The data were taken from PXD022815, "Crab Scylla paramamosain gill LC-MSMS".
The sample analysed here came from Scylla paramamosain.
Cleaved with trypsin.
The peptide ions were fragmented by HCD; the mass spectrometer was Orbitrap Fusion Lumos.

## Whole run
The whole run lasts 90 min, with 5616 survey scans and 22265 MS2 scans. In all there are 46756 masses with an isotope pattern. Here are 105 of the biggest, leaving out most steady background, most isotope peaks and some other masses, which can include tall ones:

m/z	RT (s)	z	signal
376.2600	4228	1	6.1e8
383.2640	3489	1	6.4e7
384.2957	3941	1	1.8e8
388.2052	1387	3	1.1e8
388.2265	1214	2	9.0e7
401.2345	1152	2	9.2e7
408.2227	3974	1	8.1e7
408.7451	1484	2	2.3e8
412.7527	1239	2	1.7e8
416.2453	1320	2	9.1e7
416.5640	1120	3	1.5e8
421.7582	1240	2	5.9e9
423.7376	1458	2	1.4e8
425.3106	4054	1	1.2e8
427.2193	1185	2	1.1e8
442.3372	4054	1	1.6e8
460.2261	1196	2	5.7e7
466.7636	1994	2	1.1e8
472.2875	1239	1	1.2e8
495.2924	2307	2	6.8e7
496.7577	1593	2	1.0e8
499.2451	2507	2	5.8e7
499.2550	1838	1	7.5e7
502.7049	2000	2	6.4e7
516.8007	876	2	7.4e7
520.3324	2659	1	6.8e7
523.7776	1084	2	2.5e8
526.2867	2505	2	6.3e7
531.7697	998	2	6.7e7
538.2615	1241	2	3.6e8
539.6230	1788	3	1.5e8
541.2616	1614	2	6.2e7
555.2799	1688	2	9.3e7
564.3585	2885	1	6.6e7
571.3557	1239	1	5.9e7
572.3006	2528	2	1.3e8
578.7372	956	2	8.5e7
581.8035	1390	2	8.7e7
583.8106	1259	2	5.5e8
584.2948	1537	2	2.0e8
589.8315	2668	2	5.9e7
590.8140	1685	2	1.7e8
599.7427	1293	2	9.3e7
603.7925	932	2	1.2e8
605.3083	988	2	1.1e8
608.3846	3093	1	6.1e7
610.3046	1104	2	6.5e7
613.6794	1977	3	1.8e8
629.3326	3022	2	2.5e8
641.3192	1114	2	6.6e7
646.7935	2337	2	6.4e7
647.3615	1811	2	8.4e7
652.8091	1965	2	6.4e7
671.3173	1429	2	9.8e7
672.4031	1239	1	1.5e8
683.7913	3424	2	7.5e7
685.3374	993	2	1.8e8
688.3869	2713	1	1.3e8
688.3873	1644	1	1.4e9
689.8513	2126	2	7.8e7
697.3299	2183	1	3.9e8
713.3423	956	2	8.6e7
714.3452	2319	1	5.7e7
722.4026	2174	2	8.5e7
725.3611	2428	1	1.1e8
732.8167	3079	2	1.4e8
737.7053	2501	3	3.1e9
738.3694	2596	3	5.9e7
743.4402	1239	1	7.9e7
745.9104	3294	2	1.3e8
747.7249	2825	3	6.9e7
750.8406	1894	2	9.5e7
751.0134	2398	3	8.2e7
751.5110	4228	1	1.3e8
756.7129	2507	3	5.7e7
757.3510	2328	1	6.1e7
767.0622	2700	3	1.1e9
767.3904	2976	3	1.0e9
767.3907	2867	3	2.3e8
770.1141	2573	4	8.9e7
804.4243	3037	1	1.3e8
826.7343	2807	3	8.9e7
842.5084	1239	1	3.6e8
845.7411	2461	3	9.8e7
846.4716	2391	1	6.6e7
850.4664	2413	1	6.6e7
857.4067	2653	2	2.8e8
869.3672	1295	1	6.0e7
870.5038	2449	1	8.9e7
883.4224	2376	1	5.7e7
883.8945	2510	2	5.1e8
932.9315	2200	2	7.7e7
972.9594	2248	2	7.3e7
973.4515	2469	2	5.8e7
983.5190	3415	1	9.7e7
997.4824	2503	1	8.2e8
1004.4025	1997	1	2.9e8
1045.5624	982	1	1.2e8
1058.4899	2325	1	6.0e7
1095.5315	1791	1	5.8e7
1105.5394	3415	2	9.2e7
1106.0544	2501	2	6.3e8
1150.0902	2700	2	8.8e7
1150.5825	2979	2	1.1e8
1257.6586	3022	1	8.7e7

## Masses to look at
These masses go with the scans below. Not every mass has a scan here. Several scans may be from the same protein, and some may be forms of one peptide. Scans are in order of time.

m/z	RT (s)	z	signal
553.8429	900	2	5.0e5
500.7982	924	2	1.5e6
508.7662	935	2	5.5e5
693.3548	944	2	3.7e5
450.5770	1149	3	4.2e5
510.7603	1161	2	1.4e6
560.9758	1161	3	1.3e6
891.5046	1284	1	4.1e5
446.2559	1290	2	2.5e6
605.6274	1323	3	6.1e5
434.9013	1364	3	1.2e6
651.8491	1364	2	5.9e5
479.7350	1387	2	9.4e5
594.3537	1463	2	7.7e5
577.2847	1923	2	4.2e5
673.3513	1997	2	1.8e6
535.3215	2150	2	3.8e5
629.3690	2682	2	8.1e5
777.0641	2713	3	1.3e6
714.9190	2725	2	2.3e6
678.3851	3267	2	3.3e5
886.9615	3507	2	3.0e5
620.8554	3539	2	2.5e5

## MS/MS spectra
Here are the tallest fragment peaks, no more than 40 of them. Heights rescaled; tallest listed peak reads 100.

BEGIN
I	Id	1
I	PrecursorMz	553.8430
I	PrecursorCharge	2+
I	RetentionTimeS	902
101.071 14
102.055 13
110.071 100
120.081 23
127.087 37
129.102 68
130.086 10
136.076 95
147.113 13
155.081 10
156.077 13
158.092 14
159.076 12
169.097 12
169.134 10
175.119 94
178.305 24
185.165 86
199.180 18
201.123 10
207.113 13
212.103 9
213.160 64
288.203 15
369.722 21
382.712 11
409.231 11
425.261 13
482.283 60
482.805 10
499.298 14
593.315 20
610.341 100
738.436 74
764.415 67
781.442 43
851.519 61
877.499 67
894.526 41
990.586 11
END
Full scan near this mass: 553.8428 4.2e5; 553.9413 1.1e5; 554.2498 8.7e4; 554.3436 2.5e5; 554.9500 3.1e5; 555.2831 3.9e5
Ranked matches:
1) VLIK(+43.01)QGHIR, likely
2) (+43.01)-VLIKQGHIR, unlikely
The doubt is over which residue is modified.
Annotation, taking the likeliest candidate: 175.119 y1; 288.203 y2; 425.261 y3; 482.283 y4; 610.341 y5; 781.442 y6; 894.526 y7; 213.160 b2; 158.092 y1-NH3; 593.315 y5-NH3; 764.415 y6-NH3; 382.712 y6-NH3++; 877.499 y7-NH3; 990.586 y8-NH3; 185.165 a2; 101.071 immonium Q; 110.071 immonium H

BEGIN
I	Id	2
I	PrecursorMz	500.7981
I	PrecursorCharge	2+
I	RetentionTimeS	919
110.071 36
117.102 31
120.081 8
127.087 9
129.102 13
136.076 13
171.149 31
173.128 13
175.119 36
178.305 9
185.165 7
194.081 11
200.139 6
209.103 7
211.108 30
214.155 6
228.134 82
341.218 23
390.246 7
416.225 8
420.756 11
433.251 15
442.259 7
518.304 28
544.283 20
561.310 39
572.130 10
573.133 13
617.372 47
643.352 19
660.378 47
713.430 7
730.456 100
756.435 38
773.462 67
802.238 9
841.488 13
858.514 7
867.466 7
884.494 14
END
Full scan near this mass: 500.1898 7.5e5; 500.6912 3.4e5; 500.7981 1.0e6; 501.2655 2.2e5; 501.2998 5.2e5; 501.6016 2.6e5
Ranked matches:
1) VQLVQSK(+43.01)R, probable
Annotation: 175.119 y1; 433.251 y3; 561.310 y4; 660.378 y5; 773.462 y6; 228.134 b2; 341.218 b3; 416.225 y3-NH3; 544.283 y4-NH3; 643.352 y5-NH3; 756.435 y6-NH3; 884.494 y7-NH3; 442.259 y7-H2O++; 211.108 b2-NH3; 200.139 a2

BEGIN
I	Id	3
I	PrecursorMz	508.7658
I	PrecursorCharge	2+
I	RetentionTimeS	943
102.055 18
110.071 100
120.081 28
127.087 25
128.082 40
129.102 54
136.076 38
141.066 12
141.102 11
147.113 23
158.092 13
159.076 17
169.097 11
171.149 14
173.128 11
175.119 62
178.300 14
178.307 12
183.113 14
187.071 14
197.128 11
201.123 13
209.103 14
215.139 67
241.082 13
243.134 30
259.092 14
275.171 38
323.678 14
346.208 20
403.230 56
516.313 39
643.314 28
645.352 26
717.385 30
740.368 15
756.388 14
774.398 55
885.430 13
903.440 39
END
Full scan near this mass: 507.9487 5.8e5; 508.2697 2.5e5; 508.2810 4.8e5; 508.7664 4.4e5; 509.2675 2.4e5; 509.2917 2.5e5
Ranked matches:
1) IEEELGAGAK, confident
Annotation: 147.113 y1; 275.171 y3; 346.208 y4; 403.230 y5; 516.313 y6; 645.352 y7; 774.398 y8; 903.440 y9; 243.134 b2; 129.102 y1-H2O; 201.123 y2-NH3; 756.388 y8-H2O; 885.430 y9-H2O; 215.139 a2; 241.082 int. EE-H2O; 259.092 int. EE; 102.055 immonium E

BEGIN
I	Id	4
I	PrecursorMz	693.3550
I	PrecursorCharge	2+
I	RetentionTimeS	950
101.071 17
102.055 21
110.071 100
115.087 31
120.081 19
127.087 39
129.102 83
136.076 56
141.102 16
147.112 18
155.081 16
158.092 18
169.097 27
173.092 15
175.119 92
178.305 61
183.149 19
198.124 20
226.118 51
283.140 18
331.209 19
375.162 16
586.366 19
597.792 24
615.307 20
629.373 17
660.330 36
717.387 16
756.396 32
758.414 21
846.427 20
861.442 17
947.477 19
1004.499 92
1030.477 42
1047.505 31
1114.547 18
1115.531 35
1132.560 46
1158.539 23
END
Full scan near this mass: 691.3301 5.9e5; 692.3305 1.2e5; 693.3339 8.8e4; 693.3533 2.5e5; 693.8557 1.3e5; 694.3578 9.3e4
Ranked matches: not identified

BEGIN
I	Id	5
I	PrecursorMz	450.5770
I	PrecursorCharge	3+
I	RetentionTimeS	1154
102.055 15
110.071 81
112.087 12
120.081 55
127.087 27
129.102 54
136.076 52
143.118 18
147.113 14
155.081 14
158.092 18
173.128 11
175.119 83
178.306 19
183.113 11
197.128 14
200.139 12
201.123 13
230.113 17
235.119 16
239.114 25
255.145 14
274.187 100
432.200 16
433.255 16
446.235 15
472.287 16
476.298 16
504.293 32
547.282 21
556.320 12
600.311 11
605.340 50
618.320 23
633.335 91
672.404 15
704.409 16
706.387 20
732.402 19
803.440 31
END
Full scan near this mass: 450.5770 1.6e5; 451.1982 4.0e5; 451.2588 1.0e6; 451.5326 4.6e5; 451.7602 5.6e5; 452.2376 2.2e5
Ranked matches:
1) RYLAEVATGDVR, confident
Annotation: 175.119 y1; 274.187 y2; 446.235 y4; 547.282 y5; 618.320 y6; 433.255 b3; 504.293 b4; 633.335 b5; 732.402 b6; 803.440 b7; 158.092 y1-NH3; 600.311 y6-H2O; 476.298 a4; 605.340 a5; 704.409 a6; 230.113 int. ATG; 102.055 immonium E; 112.087 immonium R-NH3; 136.076 immonium Y

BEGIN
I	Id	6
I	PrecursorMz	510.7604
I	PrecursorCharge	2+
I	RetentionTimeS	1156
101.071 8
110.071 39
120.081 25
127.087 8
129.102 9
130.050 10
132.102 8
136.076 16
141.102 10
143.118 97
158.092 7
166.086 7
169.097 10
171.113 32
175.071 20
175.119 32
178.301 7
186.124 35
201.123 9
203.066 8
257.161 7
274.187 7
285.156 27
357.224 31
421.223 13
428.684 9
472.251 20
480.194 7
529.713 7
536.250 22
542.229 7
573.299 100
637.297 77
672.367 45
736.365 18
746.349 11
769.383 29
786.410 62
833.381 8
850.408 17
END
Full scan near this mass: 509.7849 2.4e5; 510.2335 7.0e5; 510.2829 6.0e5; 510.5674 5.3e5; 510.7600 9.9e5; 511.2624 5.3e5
Ranked matches:
1) GLNVTDM(+15.99)VR, confident
Annotation: 175.119 y1; 274.187 y2; 421.223 y3; 536.250 y4; 637.297 y5; 736.365 y6; 850.408 y7; 171.113 b2; 285.156 b3; 158.092 y1-NH3; 357.224 y3-CH4SO; 472.251 y4-CH4SO; 573.299 y5-CH4SO; 672.367 y6-CH4SO; 786.410 y7-CH4SO; 833.381 y7-NH3; 143.118 a2; 257.161 a3

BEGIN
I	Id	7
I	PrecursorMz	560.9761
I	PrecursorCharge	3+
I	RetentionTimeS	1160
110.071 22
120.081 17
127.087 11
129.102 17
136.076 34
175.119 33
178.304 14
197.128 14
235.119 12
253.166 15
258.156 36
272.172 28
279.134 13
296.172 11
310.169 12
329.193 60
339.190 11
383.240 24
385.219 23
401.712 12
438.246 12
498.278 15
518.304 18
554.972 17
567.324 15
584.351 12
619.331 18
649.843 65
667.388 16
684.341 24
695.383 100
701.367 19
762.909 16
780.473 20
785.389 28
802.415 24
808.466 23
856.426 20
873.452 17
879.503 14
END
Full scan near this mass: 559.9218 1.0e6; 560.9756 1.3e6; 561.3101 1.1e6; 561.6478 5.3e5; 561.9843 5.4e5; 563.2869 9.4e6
Ranked matches:
1) (+42.01)-ALRPSQIATGESRPR, confident
Annotation: 175.119 y1; 272.172 y2; 258.156 y4++; 701.367 y6; 802.415 y7; 401.712 y7++; 873.452 y8; 649.843 y12++; 383.240 b3; 567.324 b5; 695.383 b6; 808.466 b7; 879.503 b8; 498.278 y4-NH3; 684.341 y6-NH3; 785.389 y7-NH3; 856.426 y8-NH3; 339.190 b6-H2O++; 667.388 a6; 780.473 a7; 554.972 p-H2O+++

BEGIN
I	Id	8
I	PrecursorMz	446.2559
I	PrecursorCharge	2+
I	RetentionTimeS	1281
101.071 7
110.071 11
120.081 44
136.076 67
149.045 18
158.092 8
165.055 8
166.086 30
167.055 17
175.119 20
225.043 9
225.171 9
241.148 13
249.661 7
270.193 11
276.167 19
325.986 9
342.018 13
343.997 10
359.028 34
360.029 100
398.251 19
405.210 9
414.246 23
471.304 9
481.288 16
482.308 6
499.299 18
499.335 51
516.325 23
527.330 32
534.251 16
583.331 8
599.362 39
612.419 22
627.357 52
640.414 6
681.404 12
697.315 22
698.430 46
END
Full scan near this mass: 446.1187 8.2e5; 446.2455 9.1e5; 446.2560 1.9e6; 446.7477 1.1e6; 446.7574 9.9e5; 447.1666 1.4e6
Ranked matches:
1) RLQTQVF, probable
Annotation: 166.086 y1; 270.193 b2; 398.251 b3; 499.299 b4; 627.357 b5; 481.288 b4-H2O; 241.148 b4-H2O++; 471.304 a4; 599.362 a5; 101.071 immonium Q; 120.081 immonium F

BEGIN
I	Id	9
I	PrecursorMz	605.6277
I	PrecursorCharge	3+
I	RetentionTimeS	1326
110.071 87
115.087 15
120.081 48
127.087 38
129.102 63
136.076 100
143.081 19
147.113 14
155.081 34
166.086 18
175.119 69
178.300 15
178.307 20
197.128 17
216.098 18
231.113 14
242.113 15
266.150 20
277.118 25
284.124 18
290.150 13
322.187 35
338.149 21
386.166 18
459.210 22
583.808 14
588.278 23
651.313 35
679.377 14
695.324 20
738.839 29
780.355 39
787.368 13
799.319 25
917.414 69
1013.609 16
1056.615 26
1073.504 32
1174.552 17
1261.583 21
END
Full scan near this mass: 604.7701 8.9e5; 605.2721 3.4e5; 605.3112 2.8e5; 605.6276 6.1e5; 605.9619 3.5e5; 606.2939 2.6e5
Ranked matches:
1) AAVPSGASTGVHEALEM(+31.99)R, probable
Annotation: 175.119 y1; 338.149 y2; 651.313 y5; 780.355 y6; 917.414 y7; 459.210 y7++; 1073.504 y9; 1174.552 y10; 1261.583 y11; 695.324 y13++; 738.839 y14++; 787.368 y15++; 143.081 b2; 115.087 a2; 197.128 int. VP; 216.098 int. SGA; 242.113 int. PSG; 110.071 immonium H

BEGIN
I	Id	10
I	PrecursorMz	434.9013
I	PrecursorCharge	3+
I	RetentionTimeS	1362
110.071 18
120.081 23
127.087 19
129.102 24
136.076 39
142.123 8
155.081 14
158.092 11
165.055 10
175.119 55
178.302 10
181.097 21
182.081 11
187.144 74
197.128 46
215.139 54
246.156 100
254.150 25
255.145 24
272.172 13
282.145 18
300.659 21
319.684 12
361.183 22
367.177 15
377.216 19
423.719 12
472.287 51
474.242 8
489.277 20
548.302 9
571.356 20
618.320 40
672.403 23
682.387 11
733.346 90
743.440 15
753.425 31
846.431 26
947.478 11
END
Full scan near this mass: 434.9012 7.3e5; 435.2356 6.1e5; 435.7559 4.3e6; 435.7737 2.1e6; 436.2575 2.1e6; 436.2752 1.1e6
Ranked matches:
1) ELLTLDEKDAR, confident
Annotation: 175.119 y1; 246.156 y2; 361.183 y3; 181.097 y3++; 489.277 y4; 618.320 y5; 733.346 y6; 367.177 y6++; 846.431 y7; 423.719 y7++; 947.478 y8; 474.242 y8++; 158.092 y1-NH3; 300.659 y5-H2O++; 215.139 a2

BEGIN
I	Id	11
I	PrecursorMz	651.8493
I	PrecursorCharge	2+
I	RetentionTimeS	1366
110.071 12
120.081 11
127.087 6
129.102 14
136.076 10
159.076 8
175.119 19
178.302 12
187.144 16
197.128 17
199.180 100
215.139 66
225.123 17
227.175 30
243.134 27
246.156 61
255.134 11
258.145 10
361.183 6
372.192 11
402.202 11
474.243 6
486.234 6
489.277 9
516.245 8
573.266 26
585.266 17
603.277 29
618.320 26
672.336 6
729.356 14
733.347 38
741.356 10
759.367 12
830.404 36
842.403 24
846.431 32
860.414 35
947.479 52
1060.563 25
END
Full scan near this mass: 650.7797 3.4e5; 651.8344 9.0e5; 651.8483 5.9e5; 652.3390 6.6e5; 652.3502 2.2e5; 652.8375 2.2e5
Same neutral mass as scan 10, in a different charge state and at about the same time. Recurring here: that scan's y2, y3, y4, y5, y6, y7, y8 and y8++.
Ranked matches:
1) ELLTLDEKDAR, confident
Annotation: 175.119 y1; 246.156 y2; 361.183 y3; 489.277 y4; 618.320 y5; 733.347 y6; 846.431 y7; 947.479 y8; 474.243 y8++; 1060.563 y9; 243.134 b2; 225.123 b2-H2O; 215.139 a2; 199.180 int. LL-CO; 227.175 int. LL; 258.145 int. EK

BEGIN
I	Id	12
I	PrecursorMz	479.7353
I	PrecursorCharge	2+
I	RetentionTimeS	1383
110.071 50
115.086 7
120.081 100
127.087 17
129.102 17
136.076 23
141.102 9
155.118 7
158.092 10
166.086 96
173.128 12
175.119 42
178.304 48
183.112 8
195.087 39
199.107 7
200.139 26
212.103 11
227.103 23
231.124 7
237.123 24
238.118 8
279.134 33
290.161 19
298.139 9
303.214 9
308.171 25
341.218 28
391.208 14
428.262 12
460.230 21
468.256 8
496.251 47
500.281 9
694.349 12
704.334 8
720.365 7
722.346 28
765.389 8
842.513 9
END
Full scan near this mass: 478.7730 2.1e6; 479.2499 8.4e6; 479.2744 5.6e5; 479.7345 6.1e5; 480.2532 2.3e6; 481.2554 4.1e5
Ranked matches:
1) HGITSPEAF, confident
Annotation: 166.086 y1; 237.123 y2; 195.087 b2; 308.171 b3; 496.251 b5; 722.346 b7; 290.161 b3-H2O; 391.208 b4-H2O; 704.334 b7-H2O; 468.256 a5; 694.349 a7; 199.107 int. PE-CO; 227.103 int. PE; 298.139 int. PEA; 110.071 immonium H; 120.081 immonium F

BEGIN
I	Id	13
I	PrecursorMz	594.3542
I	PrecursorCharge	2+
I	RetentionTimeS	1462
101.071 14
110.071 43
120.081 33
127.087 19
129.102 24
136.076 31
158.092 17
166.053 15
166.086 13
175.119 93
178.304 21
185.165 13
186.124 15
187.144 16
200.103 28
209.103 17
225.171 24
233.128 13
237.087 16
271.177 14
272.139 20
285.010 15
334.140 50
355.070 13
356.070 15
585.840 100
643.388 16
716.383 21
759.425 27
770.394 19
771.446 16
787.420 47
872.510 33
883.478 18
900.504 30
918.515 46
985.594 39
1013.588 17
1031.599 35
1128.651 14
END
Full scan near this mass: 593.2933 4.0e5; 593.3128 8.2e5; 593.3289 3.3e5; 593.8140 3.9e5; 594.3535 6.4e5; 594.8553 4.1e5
Ranked matches:
1) RLFQGNALLR, confident
Annotation: 175.119 y1; 643.388 y6; 771.446 y7; 918.515 y8; 1031.599 y9; 716.383 b6; 787.420 b7; 900.504 b8; 1013.588 b9; 158.092 y1-NH3; 271.177 y2-NH3; 770.394 b7-NH3; 883.478 b8-NH3; 759.425 a7; 872.510 a8; 985.594 a9; 585.840 p-NH3++; 101.071 immonium Q; 120.081 immonium F

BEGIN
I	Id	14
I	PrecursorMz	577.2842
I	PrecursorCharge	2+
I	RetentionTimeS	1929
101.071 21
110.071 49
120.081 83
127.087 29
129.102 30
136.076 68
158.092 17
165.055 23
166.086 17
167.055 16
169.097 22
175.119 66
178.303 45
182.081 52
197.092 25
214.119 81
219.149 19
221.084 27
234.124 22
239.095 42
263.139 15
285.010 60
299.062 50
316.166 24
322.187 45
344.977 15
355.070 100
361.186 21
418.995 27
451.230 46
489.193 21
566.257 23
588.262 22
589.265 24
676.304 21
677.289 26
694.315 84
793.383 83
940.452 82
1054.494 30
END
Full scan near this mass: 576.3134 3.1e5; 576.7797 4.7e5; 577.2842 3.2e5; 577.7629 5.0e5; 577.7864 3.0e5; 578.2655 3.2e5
Ranked matches:
1) VNFVQDEFR, confident
Annotation: 175.119 y1; 322.187 y2; 451.230 y3; 566.257 y4; 694.315 y5; 793.383 y6; 940.452 y7; 1054.494 y8; 214.119 b2; 361.186 b3; 158.092 y1-NH3; 676.304 y5-H2O; 677.289 y5-NH3; 197.092 b2-NH3; 101.071 immonium Q; 120.081 immonium F

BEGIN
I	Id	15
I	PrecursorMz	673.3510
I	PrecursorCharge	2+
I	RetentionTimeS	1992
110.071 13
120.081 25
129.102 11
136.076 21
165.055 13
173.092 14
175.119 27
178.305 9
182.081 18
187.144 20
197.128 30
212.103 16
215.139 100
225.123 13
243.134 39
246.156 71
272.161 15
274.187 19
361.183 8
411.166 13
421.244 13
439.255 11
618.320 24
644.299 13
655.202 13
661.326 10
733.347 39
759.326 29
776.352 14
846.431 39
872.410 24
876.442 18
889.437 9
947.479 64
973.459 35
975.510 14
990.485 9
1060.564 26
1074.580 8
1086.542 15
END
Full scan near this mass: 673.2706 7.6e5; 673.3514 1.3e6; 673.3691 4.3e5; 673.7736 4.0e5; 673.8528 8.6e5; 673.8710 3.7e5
Against scan 11, the neutral mass is about 43.00 Da heavier. Shared peaks include scan 11's b2, y1, y2 and y3. Shifted by that mass: scan 11's y5 to 661.326, y6 to 776.352, y7 to 889.437, y8 to 990.485.
Ranked matches:
1) ELLTLDEK(+43.01)DAR, probable
Annotation: 175.119 y1; 246.156 y2; 361.183 y3; 661.326 y5; 776.352 y6; 889.437 y7; 990.485 y8; 243.134 b2; 644.299 y5-NH3; 759.326 y6-NH3; 872.410 y7-NH3; 973.459 y8-NH3; 1086.542 y9-NH3; 225.123 b2-H2O; 439.255 b4-H2O; 215.139 a2

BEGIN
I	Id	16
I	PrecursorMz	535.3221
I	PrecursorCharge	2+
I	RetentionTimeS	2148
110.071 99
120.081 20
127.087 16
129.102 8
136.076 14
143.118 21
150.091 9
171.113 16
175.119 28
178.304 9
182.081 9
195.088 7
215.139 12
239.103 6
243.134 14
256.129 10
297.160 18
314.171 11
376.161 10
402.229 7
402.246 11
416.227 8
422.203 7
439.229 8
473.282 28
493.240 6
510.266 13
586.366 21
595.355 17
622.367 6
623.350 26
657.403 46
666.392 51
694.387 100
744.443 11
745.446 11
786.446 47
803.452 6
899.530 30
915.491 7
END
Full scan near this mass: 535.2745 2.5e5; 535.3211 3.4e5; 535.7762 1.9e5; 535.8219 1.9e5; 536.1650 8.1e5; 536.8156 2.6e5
Ranked matches:
1) AVIEAIAGAVR, confident
Annotation: 175.119 y1; 402.246 y4; 473.282 y5; 586.366 y6; 657.403 y7; 786.446 y8; 899.530 y9; 171.113 b2; 143.118 a2; 314.171 int. IEA

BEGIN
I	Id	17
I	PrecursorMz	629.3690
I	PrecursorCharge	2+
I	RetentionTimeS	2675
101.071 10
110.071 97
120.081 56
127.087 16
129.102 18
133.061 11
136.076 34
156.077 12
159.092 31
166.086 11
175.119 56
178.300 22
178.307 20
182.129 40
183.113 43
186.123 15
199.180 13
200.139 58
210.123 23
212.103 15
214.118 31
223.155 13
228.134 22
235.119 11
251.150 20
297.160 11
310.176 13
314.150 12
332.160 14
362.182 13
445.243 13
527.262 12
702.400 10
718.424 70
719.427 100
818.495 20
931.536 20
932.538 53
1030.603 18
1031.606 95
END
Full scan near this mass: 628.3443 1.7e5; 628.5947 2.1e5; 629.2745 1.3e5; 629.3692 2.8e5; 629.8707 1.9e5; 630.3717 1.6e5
Ranked matches:
1) QVVNVPSFIVR, probable
Annotation: 175.119 y1; 718.424 y6; 931.536 y8; 1030.603 y9; 228.134 b2; 210.123 b2-H2O; 310.176 b3-NH3; 101.071 a1; 200.139 a2; 314.150 int. PSF-H2O; 332.160 int. PSF; 445.243 int. PSFI; 120.081 immonium F

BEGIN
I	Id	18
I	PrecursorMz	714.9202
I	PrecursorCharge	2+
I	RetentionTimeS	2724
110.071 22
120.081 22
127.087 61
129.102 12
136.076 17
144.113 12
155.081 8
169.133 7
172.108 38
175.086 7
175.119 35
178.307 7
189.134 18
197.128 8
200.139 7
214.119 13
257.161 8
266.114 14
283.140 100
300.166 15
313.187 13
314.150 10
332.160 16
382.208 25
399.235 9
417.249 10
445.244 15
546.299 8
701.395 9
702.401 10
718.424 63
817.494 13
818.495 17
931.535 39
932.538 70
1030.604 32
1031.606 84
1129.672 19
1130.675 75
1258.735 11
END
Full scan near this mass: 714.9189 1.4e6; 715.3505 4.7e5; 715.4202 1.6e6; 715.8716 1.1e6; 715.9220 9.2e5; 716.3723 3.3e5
Against scan 17, this peptide measures about 171.10 Da heavier. Recurring here: that scan's y1, y6, y8 and y9. Shifted by that mass: scan 17's b2 to 399.235 (b3 here).
Ranked matches:
1) K(+43.01)QVVNVPSFIVR, possible
2) (+43.01)-KQVVNVPSFIVR, possible
The doubt is over which residue is modified.
Annotation, taking the likeliest candidate: 175.119 y1; 718.424 y6; 817.494 y7; 931.535 y8; 1030.604 y9; 1129.672 y10; 300.166 b2; 399.235 b3; 257.161 y2-NH3; 701.395 y6-NH3; 283.140 b2-NH3; 382.208 b3-NH3; 144.113 a1; 169.133 int. VP-CO; 197.128 int. VP; 214.119 int. VN; 313.187 int. VVN; 314.150 int. PSF-H2O; 332.160 int. PSF; 445.244 int. PSFI; 120.081 immonium F

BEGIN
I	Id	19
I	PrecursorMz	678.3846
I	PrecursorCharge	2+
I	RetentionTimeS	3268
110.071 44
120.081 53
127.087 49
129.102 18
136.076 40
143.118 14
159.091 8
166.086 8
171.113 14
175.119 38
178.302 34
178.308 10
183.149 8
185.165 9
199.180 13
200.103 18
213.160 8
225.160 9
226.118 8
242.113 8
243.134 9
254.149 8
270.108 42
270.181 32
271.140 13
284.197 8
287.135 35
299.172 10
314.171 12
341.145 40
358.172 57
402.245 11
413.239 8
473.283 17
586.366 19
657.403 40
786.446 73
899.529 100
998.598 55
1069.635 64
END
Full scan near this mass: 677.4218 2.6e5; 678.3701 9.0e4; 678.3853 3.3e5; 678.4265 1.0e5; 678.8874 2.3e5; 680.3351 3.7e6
Against scan 16, this peptide measures about 286.12 Da heavier. The peaks in common include that scan's y1, y4, y5, y6, y7, y8 and y9.
Ranked matches:
1) DK(+43.01)AVIEAIAGAVR, likely
2) (+43.01)-DKAVIEAIAGAVR, unlikely
The doubt is over which residue is modified.
Annotation, taking the likeliest candidate: 175.119 y1; 402.245 y4; 473.283 y5; 586.366 y6; 657.403 y7; 786.446 y8; 899.529 y9; 998.598 y10; 1069.635 y11; 287.135 b2; 358.172 b3; 270.108 b2-NH3; 341.145 b3-NH3; 143.118 int. AV-CO; 171.113 int. AV; 185.165 int. VI-CO; 200.103 int. AGA; 213.160 int. VI; 243.134 int. IE; 284.197 int. AVI; 299.172 int. AGAV; 314.171 int. IEA; 413.239 int. AVIE

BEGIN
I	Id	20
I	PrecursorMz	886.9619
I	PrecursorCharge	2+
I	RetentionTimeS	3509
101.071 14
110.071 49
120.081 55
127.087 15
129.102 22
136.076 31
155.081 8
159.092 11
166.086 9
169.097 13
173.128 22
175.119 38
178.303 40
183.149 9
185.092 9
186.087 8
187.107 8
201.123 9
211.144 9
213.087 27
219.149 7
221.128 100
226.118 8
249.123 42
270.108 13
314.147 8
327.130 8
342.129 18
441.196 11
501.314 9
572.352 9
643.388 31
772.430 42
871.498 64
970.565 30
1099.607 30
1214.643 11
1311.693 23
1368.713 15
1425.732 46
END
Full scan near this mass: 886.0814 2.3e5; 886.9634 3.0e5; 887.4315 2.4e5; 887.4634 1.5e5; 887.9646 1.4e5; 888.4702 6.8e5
Ranked matches:
1) TFVGGPDEVVEAALAAAR, confident
Annotation: 175.119 y1; 501.314 y5; 572.352 y6; 643.388 y7; 772.430 y8; 871.498 y9; 970.565 y10; 1099.607 y11; 1214.643 y12; 1311.693 y13; 1368.713 y14; 1425.732 y15; 249.123 b2; 221.128 a2; 127.087 int. GP-CO; 155.081 int. GP; 185.092 int. PD-CO; 213.087 int. PD; 270.108 int. GPD; 327.130 int. GGPD; 342.129 int. PDE; 441.196 int. PDEV; 120.081 immonium F

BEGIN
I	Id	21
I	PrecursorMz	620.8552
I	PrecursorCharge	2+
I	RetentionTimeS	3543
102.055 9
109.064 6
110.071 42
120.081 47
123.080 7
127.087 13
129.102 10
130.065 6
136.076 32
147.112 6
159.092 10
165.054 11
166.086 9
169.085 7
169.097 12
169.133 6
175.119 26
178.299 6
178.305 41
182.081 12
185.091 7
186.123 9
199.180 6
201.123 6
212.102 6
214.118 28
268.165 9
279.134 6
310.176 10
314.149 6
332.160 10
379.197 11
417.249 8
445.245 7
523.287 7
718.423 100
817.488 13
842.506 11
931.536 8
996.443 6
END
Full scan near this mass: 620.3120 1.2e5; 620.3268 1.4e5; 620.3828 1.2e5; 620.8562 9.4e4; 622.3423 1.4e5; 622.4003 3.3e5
Relative to scan 17, this peptide measures about 17.03 Da lighter. The peaks in common include scan 17's y1, y6 and y8.
Ranked matches:
1) (-17.03)-QVVNVPSFIVR, probable
Annotation: 175.119 y1; 718.423 y6; 817.488 y7; 931.536 y8; 310.176 b3; 523.287 b5; 314.149 int. PSF-H2O; 332.160 int. PSF; 445.245 int. PSFI; 120.081 immonium F

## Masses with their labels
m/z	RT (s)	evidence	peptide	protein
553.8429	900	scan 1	VLIK(+43.01)QGHIR (site uncertain)	Small ribosomal subunit protein uS4 (A0AAW0TY12)
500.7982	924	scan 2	VQLVQSK(+43.01)R	Small ribosomal subunit protein uS4 (A0AAW0TY12)
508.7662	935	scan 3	IEEELGAGAK	Enolase (A0AAW0T5Y7)
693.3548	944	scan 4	unlabelled	-
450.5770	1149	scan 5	RYLAEVATGDVR	14-3-3 protein zeta (H9C3G6)
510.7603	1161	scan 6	GLNVTDM(+15.99)VR	Myosin motor domain-containing protein (A0AAW0SHC1)
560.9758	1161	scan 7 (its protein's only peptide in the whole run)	(+42.01)-ALRPSQIATGESRPR	Allantoate amidinohydrolase (A0AAW0U817) (rests on one peptide)
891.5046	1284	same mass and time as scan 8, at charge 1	RLQTQVF	Small ribosomal subunit protein uS4 (A0AAW0TY12)
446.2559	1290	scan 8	RLQTQVF	Small ribosomal subunit protein uS4 (A0AAW0TY12)
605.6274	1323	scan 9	AAVPSGASTGVHEALEM(+31.99)R	Enolase (A0AAW0T5Y7)
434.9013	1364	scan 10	ELLTLDEKDAR	Small ribosomal subunit protein uS4 (A0AAW0TY12)
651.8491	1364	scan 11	ELLTLDEKDAR	Small ribosomal subunit protein uS4 (A0AAW0TY12)
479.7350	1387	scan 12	HGITSPEAF	Uricase (A0AAW0TS19)
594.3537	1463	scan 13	RLFQGNALLR	Small ribosomal subunit protein uS4 (A0AAW0TY12)
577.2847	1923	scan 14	VNFVQDEFR	Uricase (A0AAW0TS19)
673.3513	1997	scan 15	ELLTLDEK(+43.01)DAR	Small ribosomal subunit protein uS4 (A0AAW0TY12)
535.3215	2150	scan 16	AVIEAIAGAVR	Formimidoyltransferase-cyclodeaminase (A0AAW0SUM1)
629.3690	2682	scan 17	QVVNVPSFIVR	Small ribosomal subunit protein uS4 (A0AAW0TY12)
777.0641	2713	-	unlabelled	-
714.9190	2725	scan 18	K(+43.01)QVVNVPSFIVR (site uncertain)	Small ribosomal subunit protein uS4 (A0AAW0TY12)
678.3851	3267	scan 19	DK(+43.01)AVIEAIAGAVR (site uncertain)	Formimidoyltransferase-cyclodeaminase (A0AAW0SUM1)
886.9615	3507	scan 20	TFVGGPDEVVEAALAAAR	Formimidoyltransferase-cyclodeaminase (A0AAW0SUM1)
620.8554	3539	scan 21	(-17.03)-QVVNVPSFIVR	Small ribosomal subunit protein uS4 (A0AAW0TY12)

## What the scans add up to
- Scans 1, 2, 8, 10, 11, 13, 15, 17, 18 and 21: 7 peptides of Small ribosomal subunit protein uS4 (O3P69_014749, A0AAW0TY12). These scans cover residues 6-13, 60-80, 110-116, 129-137 and 140-151 of its 194 residues.
- Scans 3 and 9: 2 peptides of Enolase (O3P69_015261, A0AAW0T5Y7). These scans cover residues 33-50 and 415-424 of its 486 residues.
- Scans 12 and 14: 2 peptides of Uricase (O3P69_010338, A0AAW0TS19). These scans cover residues 173-181 and 246-254 of its 385 residues.
- Scans 16, 19 and 20: 3 peptides of Formimidoyltransferase-cyclodeaminase (O3P69_009596, A0AAW0SUM1). These scans cover residues 16-28 and 50-67 of its 541 residues.